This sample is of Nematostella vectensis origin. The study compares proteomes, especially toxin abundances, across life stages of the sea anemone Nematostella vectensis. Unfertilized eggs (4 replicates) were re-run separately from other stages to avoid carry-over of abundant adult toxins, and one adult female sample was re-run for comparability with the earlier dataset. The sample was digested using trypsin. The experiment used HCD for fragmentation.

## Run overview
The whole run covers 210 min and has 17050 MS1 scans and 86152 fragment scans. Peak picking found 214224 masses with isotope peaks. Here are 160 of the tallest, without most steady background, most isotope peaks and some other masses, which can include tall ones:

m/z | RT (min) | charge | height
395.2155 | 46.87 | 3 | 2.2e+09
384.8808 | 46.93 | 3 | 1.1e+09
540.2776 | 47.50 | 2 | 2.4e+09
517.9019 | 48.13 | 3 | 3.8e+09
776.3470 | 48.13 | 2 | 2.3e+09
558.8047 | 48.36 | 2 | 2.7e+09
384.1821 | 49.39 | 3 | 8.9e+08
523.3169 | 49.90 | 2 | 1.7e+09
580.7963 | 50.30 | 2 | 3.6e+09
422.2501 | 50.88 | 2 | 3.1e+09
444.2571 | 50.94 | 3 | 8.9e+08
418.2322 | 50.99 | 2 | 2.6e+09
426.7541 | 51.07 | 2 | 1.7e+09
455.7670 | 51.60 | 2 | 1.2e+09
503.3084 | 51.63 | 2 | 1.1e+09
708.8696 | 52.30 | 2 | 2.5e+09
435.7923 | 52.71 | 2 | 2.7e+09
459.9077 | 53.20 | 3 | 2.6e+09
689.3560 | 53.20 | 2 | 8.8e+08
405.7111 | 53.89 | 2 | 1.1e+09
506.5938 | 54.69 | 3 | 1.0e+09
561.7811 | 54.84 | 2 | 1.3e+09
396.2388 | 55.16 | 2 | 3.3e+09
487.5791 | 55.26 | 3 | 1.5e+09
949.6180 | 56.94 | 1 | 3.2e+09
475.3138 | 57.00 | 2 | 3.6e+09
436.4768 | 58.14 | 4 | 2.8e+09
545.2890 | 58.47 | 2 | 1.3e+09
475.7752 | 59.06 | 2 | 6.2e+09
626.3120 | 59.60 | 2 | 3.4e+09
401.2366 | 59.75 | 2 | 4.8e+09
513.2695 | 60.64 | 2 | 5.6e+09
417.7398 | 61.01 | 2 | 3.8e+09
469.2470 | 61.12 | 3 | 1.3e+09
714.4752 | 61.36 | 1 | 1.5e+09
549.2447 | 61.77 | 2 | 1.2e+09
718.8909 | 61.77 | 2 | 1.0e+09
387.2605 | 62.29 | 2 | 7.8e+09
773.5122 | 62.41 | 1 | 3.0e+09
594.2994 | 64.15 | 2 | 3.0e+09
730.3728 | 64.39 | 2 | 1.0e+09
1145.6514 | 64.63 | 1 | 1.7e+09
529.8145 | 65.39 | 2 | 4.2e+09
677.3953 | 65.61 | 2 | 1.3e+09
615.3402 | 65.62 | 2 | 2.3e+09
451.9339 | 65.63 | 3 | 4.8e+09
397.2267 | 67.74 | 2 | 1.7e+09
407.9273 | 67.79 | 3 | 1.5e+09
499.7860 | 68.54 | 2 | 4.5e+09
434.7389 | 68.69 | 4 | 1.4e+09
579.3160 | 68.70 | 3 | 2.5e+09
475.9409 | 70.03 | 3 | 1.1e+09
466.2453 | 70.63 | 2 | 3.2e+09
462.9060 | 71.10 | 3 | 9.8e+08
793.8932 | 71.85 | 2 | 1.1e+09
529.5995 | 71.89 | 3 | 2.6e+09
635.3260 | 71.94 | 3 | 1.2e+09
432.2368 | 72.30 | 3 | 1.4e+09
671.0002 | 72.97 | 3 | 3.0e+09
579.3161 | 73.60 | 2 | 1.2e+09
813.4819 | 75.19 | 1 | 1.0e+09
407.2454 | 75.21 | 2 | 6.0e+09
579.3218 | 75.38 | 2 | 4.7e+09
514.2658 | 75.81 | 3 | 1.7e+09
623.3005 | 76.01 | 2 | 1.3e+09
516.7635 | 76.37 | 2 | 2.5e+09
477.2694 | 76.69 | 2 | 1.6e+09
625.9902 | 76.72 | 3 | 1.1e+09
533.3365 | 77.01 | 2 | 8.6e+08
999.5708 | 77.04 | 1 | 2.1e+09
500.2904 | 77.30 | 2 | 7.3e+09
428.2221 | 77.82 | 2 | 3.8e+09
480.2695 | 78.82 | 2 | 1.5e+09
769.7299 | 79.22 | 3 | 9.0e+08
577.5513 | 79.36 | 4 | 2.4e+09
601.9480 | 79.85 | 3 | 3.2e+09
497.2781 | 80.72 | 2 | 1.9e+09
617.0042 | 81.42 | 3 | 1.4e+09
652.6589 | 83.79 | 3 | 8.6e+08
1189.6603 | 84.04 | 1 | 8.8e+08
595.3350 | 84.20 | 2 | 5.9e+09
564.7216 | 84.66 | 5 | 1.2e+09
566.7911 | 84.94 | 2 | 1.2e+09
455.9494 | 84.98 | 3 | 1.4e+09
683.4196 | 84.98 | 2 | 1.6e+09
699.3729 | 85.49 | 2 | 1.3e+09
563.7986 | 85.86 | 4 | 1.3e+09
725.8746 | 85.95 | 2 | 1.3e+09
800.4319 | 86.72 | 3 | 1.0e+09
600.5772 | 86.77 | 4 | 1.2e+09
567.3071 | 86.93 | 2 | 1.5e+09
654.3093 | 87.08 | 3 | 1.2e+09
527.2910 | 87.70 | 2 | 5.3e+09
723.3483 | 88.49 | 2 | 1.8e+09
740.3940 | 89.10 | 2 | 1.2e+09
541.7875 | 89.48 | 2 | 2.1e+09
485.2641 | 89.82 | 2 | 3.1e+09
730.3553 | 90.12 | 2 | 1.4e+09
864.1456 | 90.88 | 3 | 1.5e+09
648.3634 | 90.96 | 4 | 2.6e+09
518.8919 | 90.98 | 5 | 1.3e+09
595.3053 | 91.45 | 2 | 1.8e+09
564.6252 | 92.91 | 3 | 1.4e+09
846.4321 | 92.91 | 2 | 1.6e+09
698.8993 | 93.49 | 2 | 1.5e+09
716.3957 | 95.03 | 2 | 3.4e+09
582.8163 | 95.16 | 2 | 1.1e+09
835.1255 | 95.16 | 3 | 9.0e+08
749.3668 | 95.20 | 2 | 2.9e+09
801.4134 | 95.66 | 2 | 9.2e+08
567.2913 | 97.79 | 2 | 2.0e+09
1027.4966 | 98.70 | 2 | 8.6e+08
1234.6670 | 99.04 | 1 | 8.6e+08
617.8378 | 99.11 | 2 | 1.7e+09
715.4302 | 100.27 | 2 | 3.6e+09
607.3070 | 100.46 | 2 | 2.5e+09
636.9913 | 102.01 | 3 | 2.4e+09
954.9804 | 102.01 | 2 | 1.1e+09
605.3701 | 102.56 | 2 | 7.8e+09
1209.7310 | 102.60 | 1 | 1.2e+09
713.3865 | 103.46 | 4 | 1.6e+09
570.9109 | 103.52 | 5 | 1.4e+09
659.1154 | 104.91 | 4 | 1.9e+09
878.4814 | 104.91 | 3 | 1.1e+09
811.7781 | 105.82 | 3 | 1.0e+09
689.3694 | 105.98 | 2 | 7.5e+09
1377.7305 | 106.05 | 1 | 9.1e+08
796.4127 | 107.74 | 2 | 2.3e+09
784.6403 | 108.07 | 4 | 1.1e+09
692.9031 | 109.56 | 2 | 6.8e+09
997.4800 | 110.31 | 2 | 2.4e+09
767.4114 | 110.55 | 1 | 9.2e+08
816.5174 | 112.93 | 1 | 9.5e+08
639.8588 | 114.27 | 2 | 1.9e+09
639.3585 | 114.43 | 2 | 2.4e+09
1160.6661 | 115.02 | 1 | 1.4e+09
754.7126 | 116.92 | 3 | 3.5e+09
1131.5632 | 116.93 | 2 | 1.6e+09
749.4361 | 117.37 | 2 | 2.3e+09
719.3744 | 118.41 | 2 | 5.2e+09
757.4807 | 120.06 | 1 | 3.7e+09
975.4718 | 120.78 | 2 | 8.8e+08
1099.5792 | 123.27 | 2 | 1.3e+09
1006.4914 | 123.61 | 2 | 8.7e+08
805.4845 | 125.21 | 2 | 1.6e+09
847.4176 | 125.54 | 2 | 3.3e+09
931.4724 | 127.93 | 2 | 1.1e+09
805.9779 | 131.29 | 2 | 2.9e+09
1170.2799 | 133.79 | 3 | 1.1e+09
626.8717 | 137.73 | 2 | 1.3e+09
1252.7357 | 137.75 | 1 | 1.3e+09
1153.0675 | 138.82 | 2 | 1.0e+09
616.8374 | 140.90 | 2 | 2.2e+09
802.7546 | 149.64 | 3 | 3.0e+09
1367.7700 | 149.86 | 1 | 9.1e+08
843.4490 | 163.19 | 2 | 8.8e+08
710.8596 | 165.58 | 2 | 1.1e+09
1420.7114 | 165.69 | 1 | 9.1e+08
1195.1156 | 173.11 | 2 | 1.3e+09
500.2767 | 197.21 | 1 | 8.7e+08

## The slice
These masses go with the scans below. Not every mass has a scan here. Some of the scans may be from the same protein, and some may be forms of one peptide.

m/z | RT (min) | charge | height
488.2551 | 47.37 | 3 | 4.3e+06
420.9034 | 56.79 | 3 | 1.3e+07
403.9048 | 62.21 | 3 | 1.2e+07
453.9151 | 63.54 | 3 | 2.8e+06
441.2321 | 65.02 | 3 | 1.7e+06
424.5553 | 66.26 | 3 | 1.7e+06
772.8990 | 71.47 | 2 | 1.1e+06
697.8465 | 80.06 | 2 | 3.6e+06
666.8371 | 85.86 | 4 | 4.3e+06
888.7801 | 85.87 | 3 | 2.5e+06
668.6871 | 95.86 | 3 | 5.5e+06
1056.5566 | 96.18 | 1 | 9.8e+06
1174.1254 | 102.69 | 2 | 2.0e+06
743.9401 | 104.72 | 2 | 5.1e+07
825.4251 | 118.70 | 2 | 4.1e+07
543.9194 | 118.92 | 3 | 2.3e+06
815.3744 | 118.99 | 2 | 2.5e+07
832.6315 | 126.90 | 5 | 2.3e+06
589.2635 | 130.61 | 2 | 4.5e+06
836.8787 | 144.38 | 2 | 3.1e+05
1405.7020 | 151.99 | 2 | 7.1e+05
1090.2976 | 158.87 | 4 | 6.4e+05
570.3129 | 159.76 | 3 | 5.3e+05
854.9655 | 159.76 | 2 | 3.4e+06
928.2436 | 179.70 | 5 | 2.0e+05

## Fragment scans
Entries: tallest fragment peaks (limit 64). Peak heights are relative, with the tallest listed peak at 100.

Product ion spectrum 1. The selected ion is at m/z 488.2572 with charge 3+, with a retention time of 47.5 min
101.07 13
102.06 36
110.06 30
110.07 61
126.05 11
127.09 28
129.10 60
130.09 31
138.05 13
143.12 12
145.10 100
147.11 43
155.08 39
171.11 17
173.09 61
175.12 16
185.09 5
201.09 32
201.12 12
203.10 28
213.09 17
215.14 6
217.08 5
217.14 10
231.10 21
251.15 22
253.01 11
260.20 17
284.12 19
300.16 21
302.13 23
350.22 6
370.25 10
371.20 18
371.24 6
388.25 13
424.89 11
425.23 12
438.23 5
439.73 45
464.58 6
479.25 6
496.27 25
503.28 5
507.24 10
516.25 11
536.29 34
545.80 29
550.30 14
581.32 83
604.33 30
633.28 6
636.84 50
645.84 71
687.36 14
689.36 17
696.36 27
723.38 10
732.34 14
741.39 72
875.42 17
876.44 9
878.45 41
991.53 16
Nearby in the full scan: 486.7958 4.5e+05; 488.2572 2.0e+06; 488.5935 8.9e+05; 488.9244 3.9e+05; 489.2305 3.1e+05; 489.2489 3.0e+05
Assignments:
m/z 147.11: y1 +K
m/z 260.20: y2 +L
m/z 388.25: y3 +Q
m/z 503.28: y4 +D
m/z 604.33: y5 +T
m/z 741.39: y6 +H
m/z 371.20: y6++
m/z 878.45: y7 +H
m/z 439.73: y7++
m/z 991.53: y8 +L
m/z 496.27: y8++
m/z 545.80: y9++ +V
m/z 581.32: y10++ +A
m/z 645.84: y11++ +E
m/z 696.36: y12++ +T
m/z 464.58: y12+++
m/z 173.09: b2 +AT
m/z 302.13: b3 +E
m/z 129.10: y1-H2O
m/z 130.09: y1-NH3
m/z 370.25: y3-H2O
m/z 723.38: y6-H2O
m/z 636.84: y11-H2O++
m/z 687.36: y12-H2O++
m/z 155.08: b2-H2O
m/z 284.12: b3-H2O
m/z 145.10: a2
m/z 143.12: int(AV-CO)
m/z 171.11: int(AV)
m/z 201.09: int(EA)
m/z 203.10: int(TE-CO)
m/z 213.09: int(TE-H2O)
m/z 217.08: int(TD)
m/z 231.10: int(TE)
m/z 251.15: int(LH)
m/z 300.16: int(EAV)
m/z 350.22: int(VLH)
m/z 101.07: immonium Q
m/z 102.06: immonium E
m/z 110.07: immonium H
Peptide matches:
1) ATEAVLHHTDQLK 90%
From: MICOS complex subunit MIC60 (NEMVEDRAFT_v1g50774, A7SYX7)

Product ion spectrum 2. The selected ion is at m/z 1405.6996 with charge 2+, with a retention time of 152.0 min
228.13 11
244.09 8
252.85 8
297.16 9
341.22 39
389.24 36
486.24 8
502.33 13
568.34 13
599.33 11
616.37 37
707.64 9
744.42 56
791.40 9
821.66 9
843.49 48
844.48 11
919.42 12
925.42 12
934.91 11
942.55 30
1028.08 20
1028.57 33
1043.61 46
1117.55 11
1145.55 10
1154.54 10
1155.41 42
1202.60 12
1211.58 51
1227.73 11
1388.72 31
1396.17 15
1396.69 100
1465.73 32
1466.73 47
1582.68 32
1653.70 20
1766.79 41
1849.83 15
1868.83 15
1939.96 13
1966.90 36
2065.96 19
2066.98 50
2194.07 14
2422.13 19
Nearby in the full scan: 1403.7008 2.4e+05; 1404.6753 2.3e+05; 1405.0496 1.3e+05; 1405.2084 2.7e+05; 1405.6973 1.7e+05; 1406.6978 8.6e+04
Assignments:
m/z 389.24: y3 +LEK
m/z 502.33: y4 +L
m/z 616.37: y5 +N
m/z 744.42: y6 +Q
m/z 843.49: y7 +V
m/z 942.55: y8 +V
m/z 1043.61: y9 +T
m/z 1227.73: y11 +AL
m/z 1028.08: y18++
m/z 1155.41: b10
m/z 1582.68: b14
m/z 1653.70: b15 +A
m/z 1766.79: b16 +L
m/z 1966.90: b18 +TV
m/z 2065.96: b19 +V
m/z 2194.07: b20 +Q
m/z 1154.54: b21++ +N
m/z 1849.83: b17-H2O
m/z 925.42: b17-H2O++
m/z 1145.55: b21-H2O++
m/z 1396.17: precursor-H2O++
m/z 1396.69: precursor-NH3++
m/z 228.13: int(IN)
m/z 341.22: int(NLL)
m/z 2066.98: b19 isotope
Peptide matches:
1) GMGFC(cam)SDREDINSLALTVVQNLLEK isolated at M+1 90%
From: Hydroxymethylglutaryl-CoA synthase (NEMVEDRAFT_v1g120697, A7SJQ1)

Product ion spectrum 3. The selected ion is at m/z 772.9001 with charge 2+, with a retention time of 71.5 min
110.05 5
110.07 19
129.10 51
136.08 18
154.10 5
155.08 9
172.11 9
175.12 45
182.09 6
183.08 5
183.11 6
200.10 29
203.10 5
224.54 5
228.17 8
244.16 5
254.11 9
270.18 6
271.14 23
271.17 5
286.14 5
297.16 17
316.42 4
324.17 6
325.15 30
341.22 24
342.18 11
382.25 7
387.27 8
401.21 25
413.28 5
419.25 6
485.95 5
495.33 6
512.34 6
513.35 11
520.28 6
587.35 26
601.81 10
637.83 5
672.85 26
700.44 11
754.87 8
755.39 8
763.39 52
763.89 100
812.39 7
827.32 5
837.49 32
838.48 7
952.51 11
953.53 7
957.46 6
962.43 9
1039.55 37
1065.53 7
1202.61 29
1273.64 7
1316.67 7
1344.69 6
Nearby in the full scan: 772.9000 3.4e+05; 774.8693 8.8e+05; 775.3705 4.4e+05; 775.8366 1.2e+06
Assignments:
m/z 175.12: y1 +R
m/z 387.27: y3 +VL
m/z 587.35: y5 +AE
m/z 700.44: y6 +L
m/z 837.49: y7 +H
m/z 419.25: y7++
m/z 952.51: y8 +D
m/z 1039.55: y9 +S
m/z 520.28: y9++
m/z 1202.61: y10 +Y
m/z 601.81: y10++
m/z 1273.64: y11 +A
m/z 1344.69: y12 +A
m/z 672.85: y12++
m/z 200.10: b2 +QA
m/z 271.14: b3 +A
m/z 342.18: b4 +A
m/z 182.09: b2-H2O
m/z 183.08: b2-NH3
m/z 254.11: b3-NH3
m/z 324.17: b4-H2O
m/z 325.15: b4-NH3
m/z 827.32: b8-NH3
m/z 172.11: a2
m/z 763.39: precursor-H2O++
m/z 763.89: precursor-NH3++
m/z 110.07: immonium H
m/z 136.08: immonium Y
Peptide matches:
1) QAAAYSDHLAEVLR isolated at M+1 99%
From: MICOS complex subunit MIC60 (NEMVEDRAFT_v1g50774, A7SYX7)

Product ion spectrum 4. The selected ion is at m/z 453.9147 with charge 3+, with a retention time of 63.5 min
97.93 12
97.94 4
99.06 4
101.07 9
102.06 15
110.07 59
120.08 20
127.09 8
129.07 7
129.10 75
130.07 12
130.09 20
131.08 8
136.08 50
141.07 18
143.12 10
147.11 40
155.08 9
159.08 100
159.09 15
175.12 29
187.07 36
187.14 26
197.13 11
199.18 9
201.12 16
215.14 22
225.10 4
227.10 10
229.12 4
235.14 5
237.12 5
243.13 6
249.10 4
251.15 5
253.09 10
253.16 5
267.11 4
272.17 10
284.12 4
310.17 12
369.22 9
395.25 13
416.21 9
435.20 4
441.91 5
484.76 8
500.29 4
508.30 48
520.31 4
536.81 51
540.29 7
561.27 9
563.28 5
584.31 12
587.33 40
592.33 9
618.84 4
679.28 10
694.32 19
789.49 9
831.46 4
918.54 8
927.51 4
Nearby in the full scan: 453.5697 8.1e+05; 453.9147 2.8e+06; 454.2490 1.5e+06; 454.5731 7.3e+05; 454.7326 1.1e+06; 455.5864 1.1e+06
Assignments:
m/z 147.11: y1 +K
m/z 310.17: y2 +Y
m/z 520.31: y4 +PL
m/z 789.49: y6 +LR
m/z 395.25: y6++
m/z 918.54: y7 +E
m/z 508.30: y8++ +P
m/z 536.81: y9++ +G
m/z 587.33: y10++ +T
m/z 187.07: b2 +DA
m/z 129.10: y1-H2O
m/z 130.09: y1-NH3
m/z 159.08: a2
m/z 127.09: int(GP-CO)
m/z 155.08: int(GP)
m/z 215.14: int(EL-CO)
m/z 227.10: int(PE)
m/z 243.13: int(EL)
m/z 284.12: int(GPE)
m/z 102.06: immonium E
m/z 136.08: immonium Y
Peptide matches:
1) DATGPELRPLYK 99%
From: Angiotensin-converting enzyme (NEMVEDRAFT_v1g190941, A7SKY7)

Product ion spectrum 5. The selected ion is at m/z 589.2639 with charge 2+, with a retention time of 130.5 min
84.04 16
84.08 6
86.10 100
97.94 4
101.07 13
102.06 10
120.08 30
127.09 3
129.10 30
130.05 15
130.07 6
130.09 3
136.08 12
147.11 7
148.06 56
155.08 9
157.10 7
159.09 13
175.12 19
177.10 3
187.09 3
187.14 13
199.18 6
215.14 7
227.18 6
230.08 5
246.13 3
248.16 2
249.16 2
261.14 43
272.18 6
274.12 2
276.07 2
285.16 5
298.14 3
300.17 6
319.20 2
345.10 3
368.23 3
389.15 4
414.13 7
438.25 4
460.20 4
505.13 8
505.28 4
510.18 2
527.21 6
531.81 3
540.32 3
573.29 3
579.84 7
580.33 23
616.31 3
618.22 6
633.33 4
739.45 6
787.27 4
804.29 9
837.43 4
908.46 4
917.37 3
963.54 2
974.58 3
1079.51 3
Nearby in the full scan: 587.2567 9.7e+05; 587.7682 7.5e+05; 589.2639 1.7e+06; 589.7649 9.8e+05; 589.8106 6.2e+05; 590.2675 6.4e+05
Assignments:
m/z 148.06: y1 +E
m/z 261.14: y2 +L
m/z 230.08: b2 +ND
m/z 345.10: b3 +D
m/z 505.13: b4 +C(cam)
m/z 618.22: b5 +I
m/z 804.29: b6 +W
m/z 917.37: b7 +I
m/z 130.05: y1-H2O
m/z 787.27: b6-NH3
m/z 199.18: int(IL-CO)
m/z 227.18: int(IL)
m/z 246.13: int(C(cam)I-CO)
m/z 272.18: int(IW-CO)
m/z 274.12: int(C(cam)I)
m/z 276.07: int(DC(cam))
m/z 300.17: int(IW)
m/z 389.15: int(DC(cam)I)
m/z 460.20: int(C(cam)IW)
m/z 84.04: immonium E-H2O
m/z 86.10: immonium L/I
m/z 102.06: immonium E
m/z 159.09: immonium W
Peptide matches:
1) NDDC(cam)IWILE 99%
From: TIR domain-containing protein (NEMVEDRAFT_v1g243976, A7SAI7)

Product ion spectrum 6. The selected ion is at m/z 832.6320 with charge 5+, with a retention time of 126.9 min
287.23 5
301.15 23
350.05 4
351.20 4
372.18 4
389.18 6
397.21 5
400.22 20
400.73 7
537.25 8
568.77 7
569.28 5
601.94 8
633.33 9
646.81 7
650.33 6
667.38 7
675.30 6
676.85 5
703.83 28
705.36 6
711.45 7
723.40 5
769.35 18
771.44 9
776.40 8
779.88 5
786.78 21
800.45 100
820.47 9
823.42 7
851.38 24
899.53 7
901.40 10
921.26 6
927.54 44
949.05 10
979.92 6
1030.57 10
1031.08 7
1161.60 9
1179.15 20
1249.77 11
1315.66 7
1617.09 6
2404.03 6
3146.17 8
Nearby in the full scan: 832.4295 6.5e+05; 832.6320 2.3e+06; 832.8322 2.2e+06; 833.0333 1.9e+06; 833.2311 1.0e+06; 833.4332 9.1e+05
Assignments:
m/z 927.54: y9
m/z 820.47: y16++
m/z 949.05: y19++ +GSL
m/z 1030.57: y20++ +Y
m/z 1179.15: y23++ +PSL
m/z 568.77: b10++
m/z 646.81: b12++ +VG
m/z 703.83: b13++ +N
m/z 769.35: b14++ +M
m/z 901.40: b16++ +YT
m/z 301.15: int(NSV)
m/z 400.22: int(ASQL)
Peptide matches:
1) ARPC(cam)THVAQDVGNMYTPSLYGSLVSLLNSVPASQLAGKR isolated at M+1 60%
2) something unlisted 40%
From: Hydroxymethylglutaryl-CoA synthase (NEMVEDRAFT_v1g120697, A7SJQ1), if the peptide is right

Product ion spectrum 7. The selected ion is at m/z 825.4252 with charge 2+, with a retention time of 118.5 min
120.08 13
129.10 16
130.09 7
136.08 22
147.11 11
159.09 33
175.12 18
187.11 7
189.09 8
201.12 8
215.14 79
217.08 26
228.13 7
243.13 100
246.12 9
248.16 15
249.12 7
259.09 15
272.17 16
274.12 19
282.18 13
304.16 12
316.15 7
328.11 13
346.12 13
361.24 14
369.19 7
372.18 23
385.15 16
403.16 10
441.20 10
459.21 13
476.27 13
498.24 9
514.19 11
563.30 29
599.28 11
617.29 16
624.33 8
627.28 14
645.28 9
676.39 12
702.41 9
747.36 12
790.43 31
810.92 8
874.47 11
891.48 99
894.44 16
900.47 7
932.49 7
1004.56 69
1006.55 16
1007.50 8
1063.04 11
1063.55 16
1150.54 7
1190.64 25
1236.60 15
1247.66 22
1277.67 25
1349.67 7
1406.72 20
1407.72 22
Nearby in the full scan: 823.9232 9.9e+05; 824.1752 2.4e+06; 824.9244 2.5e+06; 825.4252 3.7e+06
Assignments:
m/z 147.11: y1 +K
m/z 248.16: y2 +T
m/z 361.24: y3 +L
m/z 476.27: y4 +D
m/z 563.30: y5 +S
m/z 676.39: y6 +L
m/z 790.43: y7 +N
m/z 891.48: y8 +T
m/z 1004.56: y9 +I
m/z 1190.64: y10 +W
m/z 1277.67: y11 +S
m/z 1406.72: y12 +E
m/z 243.13: b2 +IE
m/z 372.18: b3 +E
m/z 459.21: b4 +S
m/z 645.28: b5 +W
m/z 129.10: y1-H2O
m/z 130.09: y1-NH3
m/z 441.20: b4-H2O
m/z 627.28: b5-H2O
m/z 215.14: a2
m/z 617.29: a5
m/z 189.09: int(ES-CO)
m/z 201.12: int(LS)
m/z 217.08: int(ES)
m/z 228.13: int(NL)
m/z 246.12: int(SW-CO)
m/z 259.09: int(EE)
m/z 274.12: int(SW)
m/z 316.15: int(LSD)
m/z 328.11: int(EES-H2O)
m/z 346.12: int(EES)
m/z 385.15: int(ESW-H2O)
m/z 403.16: int(ESW)
m/z 159.09: immonium W
m/z 1407.72: y12 isotope
Peptide matches:
1) IEESWITNLSDLTK isolated at M+1 90%

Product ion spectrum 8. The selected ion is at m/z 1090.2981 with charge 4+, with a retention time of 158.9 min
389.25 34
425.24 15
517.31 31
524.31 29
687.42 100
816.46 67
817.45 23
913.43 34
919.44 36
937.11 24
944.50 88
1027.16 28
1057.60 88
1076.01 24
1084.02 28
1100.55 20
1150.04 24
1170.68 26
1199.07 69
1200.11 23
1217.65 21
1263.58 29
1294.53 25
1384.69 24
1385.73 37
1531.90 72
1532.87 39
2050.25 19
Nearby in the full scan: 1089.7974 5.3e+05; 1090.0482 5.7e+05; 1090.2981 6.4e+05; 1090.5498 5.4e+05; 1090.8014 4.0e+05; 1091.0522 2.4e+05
Assignments:
m/z 389.25: y3 +TLR
m/z 517.31: y4 +Q
m/z 687.42: y6 +GL
m/z 816.46: y7 +E
m/z 944.50: y8 +Q
m/z 1057.60: y9 +I
m/z 1170.68: y10 +L
m/z 1084.02: b20++
m/z 1199.07: b22++ +MV
m/z 1263.58: b23++ +E
Peptide matches:
1) EDVTLSKPIDTGLTDHEVESMVEQTAMEVLIQEGLQTLR isolated at M+3 90%
From: MICOS complex subunit MIC60 (NEMVEDRAFT_v1g50774, A7SYX7)

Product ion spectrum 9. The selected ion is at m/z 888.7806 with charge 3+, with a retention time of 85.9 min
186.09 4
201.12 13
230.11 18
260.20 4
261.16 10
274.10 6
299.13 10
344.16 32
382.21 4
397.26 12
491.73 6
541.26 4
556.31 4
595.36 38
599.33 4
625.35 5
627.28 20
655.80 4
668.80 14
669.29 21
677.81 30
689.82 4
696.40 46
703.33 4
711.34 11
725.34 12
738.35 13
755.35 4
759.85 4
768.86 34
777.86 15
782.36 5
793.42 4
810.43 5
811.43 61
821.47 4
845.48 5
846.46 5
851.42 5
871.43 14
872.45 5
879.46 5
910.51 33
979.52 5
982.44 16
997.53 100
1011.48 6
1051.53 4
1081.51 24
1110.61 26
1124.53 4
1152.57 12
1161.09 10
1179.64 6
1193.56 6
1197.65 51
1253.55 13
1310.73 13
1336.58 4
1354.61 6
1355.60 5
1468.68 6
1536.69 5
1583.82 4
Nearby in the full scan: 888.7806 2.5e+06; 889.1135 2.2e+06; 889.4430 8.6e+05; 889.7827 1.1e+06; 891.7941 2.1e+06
Assignments:
m/z 260.20: y2 +LK
m/z 397.26: y3 +H
m/z 595.36: y5 +PT
m/z 696.40: y6 +T
m/z 811.43: y7 +D
m/z 997.53: y9 +SV
m/z 1110.61: y10 +L
m/z 1197.65: y11 +S
m/z 599.33: y11++
m/z 1310.73: y12 +L
m/z 1583.82: y15 +GDT
m/z 1161.09: y22++
m/z 230.11: b3 +TGA
m/z 344.16: b4 +N
m/z 782.36: b8
m/z 982.44: b10 +EA
m/z 491.73: b10++
m/z 1081.51: b11 +V
m/z 541.26: b11++
m/z 1253.55: b13 +GD
m/z 627.28: b13++
m/z 1354.61: b14 +T
m/z 677.81: b14++
m/z 777.86: b16++ +LS
m/z 793.42: y7-H2O
m/z 979.52: y9-H2O
m/z 1179.64: y11-H2O
m/z 1152.57: y22-NH3++
m/z 1336.58: b14-H2O
m/z 668.80: b14-H2O++
m/z 669.29: b14-NH3++
m/z 725.34: b15-H2O++
m/z 1536.69: b16-H2O
m/z 768.86: b16-H2O++
m/z 186.09: int(AN)
m/z 201.12: int(LS)
m/z 274.10: int(GDT)
Peptide matches:
1) TGANPGFHEAVGDTLSLSVDTPTHLK 99%
From: Angiotensin-converting enzyme (NEMVEDRAFT_v1g190941, A7SKY7)

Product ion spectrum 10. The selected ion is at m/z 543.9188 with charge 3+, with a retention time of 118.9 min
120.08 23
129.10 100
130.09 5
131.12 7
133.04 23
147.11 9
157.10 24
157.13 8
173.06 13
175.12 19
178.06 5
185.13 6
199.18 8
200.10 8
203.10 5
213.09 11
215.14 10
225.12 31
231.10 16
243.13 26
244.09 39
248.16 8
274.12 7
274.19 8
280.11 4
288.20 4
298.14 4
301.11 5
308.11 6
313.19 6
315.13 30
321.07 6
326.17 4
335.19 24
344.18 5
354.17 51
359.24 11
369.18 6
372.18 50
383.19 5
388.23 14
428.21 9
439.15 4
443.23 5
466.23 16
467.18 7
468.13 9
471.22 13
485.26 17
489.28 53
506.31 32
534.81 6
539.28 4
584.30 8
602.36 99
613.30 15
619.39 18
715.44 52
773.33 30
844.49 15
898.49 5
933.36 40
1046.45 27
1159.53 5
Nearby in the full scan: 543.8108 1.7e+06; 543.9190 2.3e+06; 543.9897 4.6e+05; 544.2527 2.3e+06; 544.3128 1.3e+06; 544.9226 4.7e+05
Assignments:
m/z 147.11: y1 +K
m/z 248.16: y2 +T
m/z 335.19: y3 +S
m/z 466.23: y4 +M
m/z 613.30: y5 +F
m/z 773.33: y6 +C(cam)
m/z 933.36: y7 +C(cam)
m/z 1046.45: y8 +L
m/z 1159.53: y9 +I
m/z 157.10: b2 +GV
m/z 471.22: b6
m/z 584.30: b7 +I
m/z 130.09: y1-NH3
m/z 129.10: a2
m/z 443.23: a6
m/z 200.10: int(GAA)
m/z 244.09: int(DGA)
m/z 313.19: int(GAAI)
m/z 315.13: int(DGAA)
m/z 439.15: int(C(cam)FM)
m/z 468.13: int(C(cam)C(cam)F)
m/z 120.08: immonium F
m/z 133.04: immonium C(cam)
Peptide matches:
1) GVDGAAILC(cam)C(cam)FMSTK 99%
From: TIR domain-containing protein (NEMVEDRAFT_v1g243976, A7SAI7)

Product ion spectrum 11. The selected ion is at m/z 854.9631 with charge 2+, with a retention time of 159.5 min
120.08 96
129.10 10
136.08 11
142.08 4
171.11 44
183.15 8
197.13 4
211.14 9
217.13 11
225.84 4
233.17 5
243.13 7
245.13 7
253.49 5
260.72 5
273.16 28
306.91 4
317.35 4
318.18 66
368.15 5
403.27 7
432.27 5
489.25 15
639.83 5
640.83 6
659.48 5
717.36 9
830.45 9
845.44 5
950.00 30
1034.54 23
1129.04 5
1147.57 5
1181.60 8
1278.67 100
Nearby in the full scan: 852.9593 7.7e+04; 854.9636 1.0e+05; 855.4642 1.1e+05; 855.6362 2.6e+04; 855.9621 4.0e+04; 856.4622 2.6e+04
Assignments:
m/z 489.25: y3 +QWR
m/z 717.36: y5 +ID
m/z 830.45: y6 +L
m/z 1034.54: y8 +GF
m/z 1181.60: y9 +F
m/z 1278.67: y10 +P
m/z 639.83: y10++
m/z 171.11: b2 +VA
m/z 318.18: b3 +F
m/z 183.15: int(LP-CO)
m/z 211.14: int(LP)
m/z 217.13: int(PF-CO)
m/z 245.13: int(PF)
m/z 120.08: immonium F
Peptide matches:
1) VAFLPFGFLIDQWR 99%
From: Angiotensin-converting enzyme (NEMVEDRAFT_v1g190941, A7SKY7)

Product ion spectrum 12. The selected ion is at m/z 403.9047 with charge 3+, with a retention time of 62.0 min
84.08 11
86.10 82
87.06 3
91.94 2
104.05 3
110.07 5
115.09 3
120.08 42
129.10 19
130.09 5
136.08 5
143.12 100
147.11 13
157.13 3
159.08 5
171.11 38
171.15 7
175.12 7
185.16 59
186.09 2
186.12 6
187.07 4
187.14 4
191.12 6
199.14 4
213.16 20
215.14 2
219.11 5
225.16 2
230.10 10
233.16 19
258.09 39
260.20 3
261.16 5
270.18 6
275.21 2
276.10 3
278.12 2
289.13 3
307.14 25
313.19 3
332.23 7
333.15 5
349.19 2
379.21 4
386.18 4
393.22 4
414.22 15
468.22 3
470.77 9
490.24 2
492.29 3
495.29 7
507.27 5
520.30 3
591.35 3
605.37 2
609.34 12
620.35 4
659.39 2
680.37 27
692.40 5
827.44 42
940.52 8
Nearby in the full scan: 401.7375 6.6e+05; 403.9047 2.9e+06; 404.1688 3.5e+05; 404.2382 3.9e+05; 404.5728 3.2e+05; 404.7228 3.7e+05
Assignments:
m/z 147.11: y1 +K
m/z 275.21: y2 +K
m/z 332.23: y3 +G
m/z 495.29: y4 +Y
m/z 609.34: y5 +N
m/z 680.37: y6 +A
m/z 827.44: y7 +F
m/z 414.22: y7++
m/z 940.52: y8 +L
m/z 470.77: y8++
m/z 520.30: y9++ +V
m/z 171.11: b2 +AV
m/z 270.18: b3 +V
m/z 129.10: y1-H2O
m/z 130.09: y1-NH3
m/z 143.12: a2
m/z 171.15: int(VV-CO)
m/z 185.16: int(VL-CO)
m/z 186.09: int(AN)
m/z 186.12: int(GK)
m/z 191.12: int(FA-CO)
m/z 199.14: int(VV)
m/z 213.16: int(VL)
m/z 219.11: int(FA)
m/z 233.16: int(LF-CO)
m/z 261.16: int(LF)
m/z 278.12: int(NY)
m/z 333.15: int(FAN)
m/z 349.19: int(YGK)
m/z 84.08: immonium K-NH3
m/z 86.10: immonium L/I
m/z 87.06: immonium N
m/z 120.08: immonium F
m/z 136.08: immonium Y
Peptide matches:
1) AVVLFANYGKK 99%
From: TIR domain-containing protein (NEMVEDRAFT_v1g243976, A7SAI7)

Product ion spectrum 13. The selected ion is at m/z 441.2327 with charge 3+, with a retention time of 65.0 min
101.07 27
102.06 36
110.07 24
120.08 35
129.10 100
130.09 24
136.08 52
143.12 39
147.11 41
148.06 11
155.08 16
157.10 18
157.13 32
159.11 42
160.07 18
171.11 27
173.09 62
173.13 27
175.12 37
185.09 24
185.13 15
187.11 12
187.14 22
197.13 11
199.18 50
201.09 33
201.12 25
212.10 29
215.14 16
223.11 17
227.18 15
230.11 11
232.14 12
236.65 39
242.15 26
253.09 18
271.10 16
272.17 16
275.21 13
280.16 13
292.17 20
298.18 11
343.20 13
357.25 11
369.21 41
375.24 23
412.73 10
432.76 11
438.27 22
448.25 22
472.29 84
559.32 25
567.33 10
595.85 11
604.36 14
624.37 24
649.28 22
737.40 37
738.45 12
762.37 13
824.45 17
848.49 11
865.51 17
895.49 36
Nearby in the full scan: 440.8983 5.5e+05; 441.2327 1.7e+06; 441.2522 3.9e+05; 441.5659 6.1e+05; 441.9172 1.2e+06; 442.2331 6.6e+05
Assignments:
m/z 175.12: y1 +R
m/z 375.24: y3 +SL
m/z 472.29: y4 +P
m/z 236.65: y4++
m/z 559.32: y5 +S
m/z 280.16: y5++
m/z 649.28: b5
m/z 762.37: b6 +L
m/z 102.06: immonium E
m/z 120.08: immonium F
Peptide matches:
1) KFEDELSPSLR isolated at M+1 99%
From: Peptidyl-prolyl cis-trans isomerase (NEMVEDRAFT_v1g232984, A7SBP4)

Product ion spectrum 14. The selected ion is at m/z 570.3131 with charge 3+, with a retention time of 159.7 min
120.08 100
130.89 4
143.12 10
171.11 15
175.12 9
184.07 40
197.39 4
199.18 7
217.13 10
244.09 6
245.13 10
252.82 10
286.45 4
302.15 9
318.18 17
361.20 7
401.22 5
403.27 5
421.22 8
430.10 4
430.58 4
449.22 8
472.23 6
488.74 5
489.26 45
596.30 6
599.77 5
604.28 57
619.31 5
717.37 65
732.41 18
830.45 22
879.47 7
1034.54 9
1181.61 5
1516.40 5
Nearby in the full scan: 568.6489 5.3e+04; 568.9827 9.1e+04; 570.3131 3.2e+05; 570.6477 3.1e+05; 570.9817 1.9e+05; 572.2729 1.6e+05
The same neutral mass as scan 11, in a different charge state and at about the same time. The peaks in common include that scan's b2, b3, y3, y5, y6, y8 and y9.
Assignments:
m/z 175.12: y1 +R
m/z 361.20: y2 +W
m/z 489.26: y3 +Q
m/z 245.13: y3++
m/z 604.28: y4 +D
m/z 717.37: y5 +I
m/z 830.45: y6 +L
m/z 1034.54: y8 +GF
m/z 1181.61: y9 +F
m/z 171.11: b2 +VA
m/z 318.18: b3 +F
m/z 732.41: b7
m/z 879.47: b8 +F
m/z 472.23: y3-NH3
m/z 143.12: a2
m/z 302.15: int(PFG)
m/z 449.22: int(PFGF)
m/z 120.08: immonium F
Peptide matches:
1) VAFLPFGFLIDQWR 99%
From: Angiotensin-converting enzyme (NEMVEDRAFT_v1g190941, A7SKY7)

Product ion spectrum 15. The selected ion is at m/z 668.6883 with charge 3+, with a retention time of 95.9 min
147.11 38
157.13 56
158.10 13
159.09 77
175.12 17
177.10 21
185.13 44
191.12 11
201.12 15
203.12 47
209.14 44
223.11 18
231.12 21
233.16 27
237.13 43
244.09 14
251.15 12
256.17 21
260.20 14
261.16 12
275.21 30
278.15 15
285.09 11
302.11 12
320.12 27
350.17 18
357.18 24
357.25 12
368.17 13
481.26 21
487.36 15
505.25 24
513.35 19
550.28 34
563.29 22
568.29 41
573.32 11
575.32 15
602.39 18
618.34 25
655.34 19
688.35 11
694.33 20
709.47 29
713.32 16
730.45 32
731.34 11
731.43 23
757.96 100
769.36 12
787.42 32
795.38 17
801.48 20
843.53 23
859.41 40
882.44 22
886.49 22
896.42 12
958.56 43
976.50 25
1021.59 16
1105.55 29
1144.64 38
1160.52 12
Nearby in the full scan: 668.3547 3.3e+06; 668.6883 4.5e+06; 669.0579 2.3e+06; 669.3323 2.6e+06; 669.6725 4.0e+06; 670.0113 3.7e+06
Assignments:
m/z 147.11: y1 +K
m/z 275.21: y2 +K
m/z 487.36: y4 +LV
m/z 602.39: y5 +D
m/z 730.45: y6 +Q
m/z 843.53: y7 +I
m/z 958.56: y8 +D
m/z 1144.64: y9 +W
m/z 237.13: b2 +HV
m/z 368.17: b3 +M
m/z 481.26: b4 +L
m/z 568.29: b5 +S
m/z 859.41: b7 +YQ
m/z 1160.52: b9 +WD
m/z 357.25: y3-NH3
m/z 350.17: b3-H2O
m/z 550.28: b5-H2O
m/z 357.18: b6-H2O++
m/z 209.14: a2
m/z 159.09: immonium W
Peptide matches:
1) HVMLSYQWDIQDLVKK isolated at M+1 99%
From: TIR domain-containing protein (NEMVEDRAFT_v1g243976, A7SAI7)

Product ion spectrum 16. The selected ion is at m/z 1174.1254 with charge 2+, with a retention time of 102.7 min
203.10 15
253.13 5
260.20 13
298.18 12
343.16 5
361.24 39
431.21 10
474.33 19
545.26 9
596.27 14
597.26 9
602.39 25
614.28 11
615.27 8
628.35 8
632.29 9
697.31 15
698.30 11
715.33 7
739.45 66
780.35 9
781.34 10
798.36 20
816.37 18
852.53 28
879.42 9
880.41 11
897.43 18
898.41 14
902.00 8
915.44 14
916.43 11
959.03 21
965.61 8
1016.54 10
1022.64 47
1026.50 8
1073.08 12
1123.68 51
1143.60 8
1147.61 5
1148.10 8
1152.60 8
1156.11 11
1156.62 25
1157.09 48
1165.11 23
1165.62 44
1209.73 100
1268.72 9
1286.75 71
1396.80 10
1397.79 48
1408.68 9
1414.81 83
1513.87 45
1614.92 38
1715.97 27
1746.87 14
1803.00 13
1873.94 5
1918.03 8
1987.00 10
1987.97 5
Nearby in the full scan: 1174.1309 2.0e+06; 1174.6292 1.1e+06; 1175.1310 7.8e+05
Assignments:
m/z 260.20: y2 +IK
m/z 361.24: y3 +T
m/z 474.33: y4 +L
m/z 602.39: y5 +Q
m/z 739.45: y6 +H
m/z 852.53: y7 +I
m/z 965.61: y8 +L
m/z 1022.64: y9 +G
m/z 1123.68: y10 +T
m/z 1286.75: y11 +Y
m/z 1414.81: y12 +Q
m/z 1513.87: y13 +V
m/z 1614.92: y14 +T
m/z 1715.97: y15 +T
m/z 1803.00: y16 +S
m/z 902.00: y16++
m/z 959.03: y17++ +N
m/z 1016.54: y18++ +D
m/z 1073.08: y19++ +L
m/z 203.10: b2 +TT
m/z 431.21: b4 +LD
m/z 545.26: b5 +N
m/z 632.29: b6 +S
m/z 1873.94: b17
m/z 1987.00: b18 +L
m/z 1396.80: y12-H2O
m/z 1397.79: y12-NH3
m/z 298.18: b3-H2O
m/z 614.28: b6-H2O
m/z 615.27: b6-NH3
m/z 715.33: b7-H2O
m/z 816.37: b8-H2O
m/z 915.44: b9-H2O
m/z 916.43: b9-NH3
m/z 1165.62: precursor-NH3++
m/z 343.16: int(LDN)
Peptide matches:
1) TTLDNSTTVQYTGLIHQLTIK 99%
From: Dynein light chain roadblock (NEMVEDRAFT_v1g237378, A7SMZ7)

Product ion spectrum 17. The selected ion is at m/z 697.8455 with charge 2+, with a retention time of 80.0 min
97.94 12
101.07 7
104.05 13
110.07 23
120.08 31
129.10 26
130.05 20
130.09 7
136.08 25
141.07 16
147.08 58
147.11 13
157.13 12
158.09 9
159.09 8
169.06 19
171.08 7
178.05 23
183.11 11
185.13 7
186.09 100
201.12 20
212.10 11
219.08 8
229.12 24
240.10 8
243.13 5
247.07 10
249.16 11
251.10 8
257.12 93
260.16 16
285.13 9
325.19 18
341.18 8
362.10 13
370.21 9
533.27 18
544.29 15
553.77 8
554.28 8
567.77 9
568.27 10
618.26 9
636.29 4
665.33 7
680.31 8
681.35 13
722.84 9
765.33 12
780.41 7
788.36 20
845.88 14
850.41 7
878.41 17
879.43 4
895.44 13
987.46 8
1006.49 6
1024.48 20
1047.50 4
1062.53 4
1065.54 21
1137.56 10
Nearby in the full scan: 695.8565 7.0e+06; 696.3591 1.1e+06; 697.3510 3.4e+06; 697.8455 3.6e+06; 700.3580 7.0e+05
Assignments:
m/z 147.08: y1 +Q
m/z 260.16: y2 +I
m/z 544.29: y4 +HF
m/z 681.35: y5 +H
m/z 780.41: y6 +V
m/z 895.44: y7 +D
m/z 1024.48: y8 +E
m/z 1137.56: y9 +L
m/z 186.09: b2 +AN
m/z 257.12: b3 +A
m/z 370.21: b4 +L
m/z 850.41: b8
m/z 987.46: b9 +H
m/z 567.77: b10++ +F
m/z 130.05: y1-NH3
m/z 243.13: y2-NH3
m/z 878.41: y7-NH3
m/z 1006.49: y8-H2O
m/z 169.06: b2-NH3
m/z 240.10: b3-NH3
m/z 158.09: a2
m/z 157.13: int(AL-CO)
m/z 185.13: int(AL)
m/z 285.13: int(HF)
m/z 101.07: immonium Q
m/z 110.07: immonium H
m/z 120.08: immonium F
m/z 568.27: b10++ isotope
Peptide matches:
1) ANALEDVHHFIQ isolated at M+1 99%
From: PITH domain-containing protein (NEMVEDRAFT_v1g172171, A7SMN4)

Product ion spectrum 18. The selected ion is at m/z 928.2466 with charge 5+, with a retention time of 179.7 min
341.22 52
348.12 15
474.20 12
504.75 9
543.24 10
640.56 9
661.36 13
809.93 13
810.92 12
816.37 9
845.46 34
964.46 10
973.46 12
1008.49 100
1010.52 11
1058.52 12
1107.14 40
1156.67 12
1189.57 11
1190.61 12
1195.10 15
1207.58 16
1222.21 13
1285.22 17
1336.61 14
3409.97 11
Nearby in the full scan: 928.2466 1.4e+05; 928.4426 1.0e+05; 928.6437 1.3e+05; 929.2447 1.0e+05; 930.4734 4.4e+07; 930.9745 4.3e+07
Assignments: no assignments
Peptide matches: no peptide assigned

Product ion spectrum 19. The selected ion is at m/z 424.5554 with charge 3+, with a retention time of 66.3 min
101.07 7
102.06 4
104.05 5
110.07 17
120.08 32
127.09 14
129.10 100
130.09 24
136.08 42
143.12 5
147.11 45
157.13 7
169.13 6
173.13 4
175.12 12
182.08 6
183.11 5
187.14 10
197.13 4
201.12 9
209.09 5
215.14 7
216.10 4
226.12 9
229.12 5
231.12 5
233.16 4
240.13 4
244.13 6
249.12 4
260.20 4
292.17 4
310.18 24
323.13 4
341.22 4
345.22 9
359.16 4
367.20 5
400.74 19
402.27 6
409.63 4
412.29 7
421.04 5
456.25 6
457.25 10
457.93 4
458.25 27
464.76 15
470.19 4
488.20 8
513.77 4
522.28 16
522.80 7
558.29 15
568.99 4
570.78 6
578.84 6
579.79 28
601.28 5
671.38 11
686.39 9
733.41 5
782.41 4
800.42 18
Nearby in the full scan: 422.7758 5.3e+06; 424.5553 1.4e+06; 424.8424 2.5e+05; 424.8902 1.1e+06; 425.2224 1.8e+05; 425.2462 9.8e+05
Assignments:
m/z 147.11: y1 +K
m/z 310.18: y2 +Y
m/z 457.25: y3 +F
m/z 558.29: y4 +T
m/z 671.38: y5 +I
m/z 800.42: y6 +E
m/z 464.76: y7++ +K
m/z 522.28: y8++ +D
m/z 579.79: y9++ +D
m/z 229.12: b2 +ID
m/z 601.28: b5 +DKE
m/z 129.10: y1-H2O
m/z 130.09: y1-NH3
m/z 292.17: y2-H2O
m/z 782.41: y6-H2O
m/z 456.25: y7-NH3++
m/z 570.78: y9-H2O++
m/z 201.12: a2
m/z 187.14: int(IT-CO)
m/z 197.13: int(IT-H2O)
m/z 215.14: int(IT)
m/z 244.13: int(DK)
m/z 249.12: int(TF)
m/z 359.16: int(DDK)
m/z 488.20: int(DDKE)
m/z 102.06: immonium E
m/z 120.08: immonium F
m/z 136.08: immonium Y
Peptide matches:
1) IDDKEITFYK 99%
From: TIR domain-containing protein (NEMVEDRAFT_v1g243976, A7SAI7)

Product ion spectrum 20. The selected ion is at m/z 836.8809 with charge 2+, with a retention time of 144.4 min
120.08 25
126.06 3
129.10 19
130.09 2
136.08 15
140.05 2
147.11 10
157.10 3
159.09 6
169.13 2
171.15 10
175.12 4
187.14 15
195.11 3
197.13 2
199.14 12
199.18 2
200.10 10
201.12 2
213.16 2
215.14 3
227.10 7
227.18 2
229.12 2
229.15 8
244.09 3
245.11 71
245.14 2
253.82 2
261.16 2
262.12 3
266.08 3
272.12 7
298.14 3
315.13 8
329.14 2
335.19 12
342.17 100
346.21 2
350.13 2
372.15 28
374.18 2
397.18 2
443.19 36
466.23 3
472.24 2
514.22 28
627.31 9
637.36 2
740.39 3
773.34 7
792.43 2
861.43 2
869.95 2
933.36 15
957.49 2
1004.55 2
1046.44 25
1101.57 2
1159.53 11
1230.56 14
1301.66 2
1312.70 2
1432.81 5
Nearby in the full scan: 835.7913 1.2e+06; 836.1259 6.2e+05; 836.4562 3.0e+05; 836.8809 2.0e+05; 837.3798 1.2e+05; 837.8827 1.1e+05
Against scan 10, the neutral mass is about 43.01 Da heavier. Shared peaks include scan 10's y1, y3, y4, y6, y7, y8 and y9. Moved by the same mass: scan 10's b2 to 200.10, b6 to 514.22, b7 to 627.31.
Assignments:
m/z 147.11: y1 +K
m/z 335.19: y3 +ST
m/z 466.23: y4 +M
m/z 773.34: y6 +C(cam)F
m/z 933.36: y7 +C(cam)
m/z 1046.44: y8 +L
m/z 1159.53: y9 +I
m/z 1230.56: y10 +A
m/z 200.10: b2 +(carb)-GV
m/z 315.13: b3 +D
m/z 372.15: b4 +G
m/z 443.19: b5 +A
m/z 514.22: b6 +A
m/z 627.31: b7 +I
m/z 740.39: b8 +L
m/z 129.10: y1-H2O
m/z 130.09: y1-NH3
m/z 199.18: int(IL-CO)
m/z 227.18: int(IL)
m/z 244.09: int(DGA)
m/z 272.12: int(VDG)
m/z 120.08: immonium F
Peptide matches:
1) (carb)-GVDGAAILC(cam)C(cam)FMSTK 90%
From: TIR domain-containing protein (NEMVEDRAFT_v1g243976, A7SAI7)

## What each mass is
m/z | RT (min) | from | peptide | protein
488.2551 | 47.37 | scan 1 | ATEAVLHHTDQLK | MICOS complex subunit MIC60 (A7SYX7)
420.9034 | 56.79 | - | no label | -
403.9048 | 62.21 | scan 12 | AVVLFANYGKK | TIR domain-containing protein (A7SAI7)
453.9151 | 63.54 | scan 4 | DATGPELRPLYK | Angiotensin-converting enzyme (A7SKY7)
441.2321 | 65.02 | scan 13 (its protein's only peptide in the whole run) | KFEDELSPSLR isolated at M+1 | Peptidyl-prolyl cis-trans isomerase (A7SBP4) (rests on one peptide)
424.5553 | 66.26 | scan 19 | IDDKEITFYK | TIR domain-containing protein (A7SAI7)
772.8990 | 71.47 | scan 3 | QAAAYSDHLAEVLR isolated at M+1 | MICOS complex subunit MIC60 (A7SYX7)
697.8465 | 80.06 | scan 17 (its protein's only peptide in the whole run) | ANALEDVHHFIQ isolated at M+1 | PITH domain-containing protein (A7SMN4) (rests on one peptide)
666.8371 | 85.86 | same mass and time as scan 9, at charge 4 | TGANPGFHEAVGDTLSLSVDTPTHLK | Angiotensin-converting enzyme (A7SKY7)
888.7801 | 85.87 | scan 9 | TGANPGFHEAVGDTLSLSVDTPTHLK | Angiotensin-converting enzyme (A7SKY7)
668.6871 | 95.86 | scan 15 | HVMLSYQWDIQDLVKK isolated at M+1 | TIR domain-containing protein (A7SAI7)
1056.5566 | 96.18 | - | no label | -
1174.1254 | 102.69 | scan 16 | TTLDNSTTVQYTGLIHQLTIK | Dynein light chain roadblock (A7SMZ7)
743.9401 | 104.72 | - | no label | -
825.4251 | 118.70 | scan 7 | IEESWITNLSDLTK isolated at M+1 | -
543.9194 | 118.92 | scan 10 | GVDGAAILC(cam)C(cam)FMSTK | TIR domain-containing protein (A7SAI7)
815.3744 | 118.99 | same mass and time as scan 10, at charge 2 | GVDGAAILC(cam)C(cam)FMSTK | TIR domain-containing protein (A7SAI7)
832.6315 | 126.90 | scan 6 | ARPC(cam)THVAQDVGNMYTPSLYGSLVSLLNSVPASQLAGKR isolated at M+1 (uncertain) | Hydroxymethylglutaryl-CoA synthase (A7SJQ1), if the peptide is right
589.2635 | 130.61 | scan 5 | NDDC(cam)IWILE | TIR domain-containing protein (A7SAI7)
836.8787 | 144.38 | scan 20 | (carb)-GVDGAAILC(cam)C(cam)FMSTK | TIR domain-containing protein (A7SAI7)
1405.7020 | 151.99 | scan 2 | GMGFC(cam)SDREDINSLALTVVQNLLEK isolated at M+1 | Hydroxymethylglutaryl-CoA synthase (A7SJQ1)
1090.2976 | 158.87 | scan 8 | EDVTLSKPIDTGLTDHEVESMVEQTAMEVLIQEGLQTLR isolated at M+3 | MICOS complex subunit MIC60 (A7SYX7)
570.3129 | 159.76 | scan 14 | VAFLPFGFLIDQWR | Angiotensin-converting enzyme (A7SKY7)
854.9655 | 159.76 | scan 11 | VAFLPFGFLIDQWR | Angiotensin-converting enzyme (A7SKY7)
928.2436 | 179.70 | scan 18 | no label | -

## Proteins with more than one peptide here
- Scans 1, 3 and 8: 3 peptides of MICOS complex subunit MIC60 (NEMVEDRAFT_v1g50774, A7SYX7). These scans cover residues 2-40, 53-65 and 281-294 of its 534 residues.
- Scans 4, 9, 11 and 14: 3 peptides of Angiotensin-converting enzyme (NEMVEDRAFT_v1g190941, A7SKY7). These scans cover residues 637-648, 850-875 and 902-915 of its 1096 residues.
- Scans 5, 10, 12, 15, 19 and 20: 5 peptides of TIR domain-containing protein (NEMVEDRAFT_v1g243976, A7SAI7). These scans cover residues 3-18, 49-63, 217-226, 269-279 and 295-303 of its 303 residues.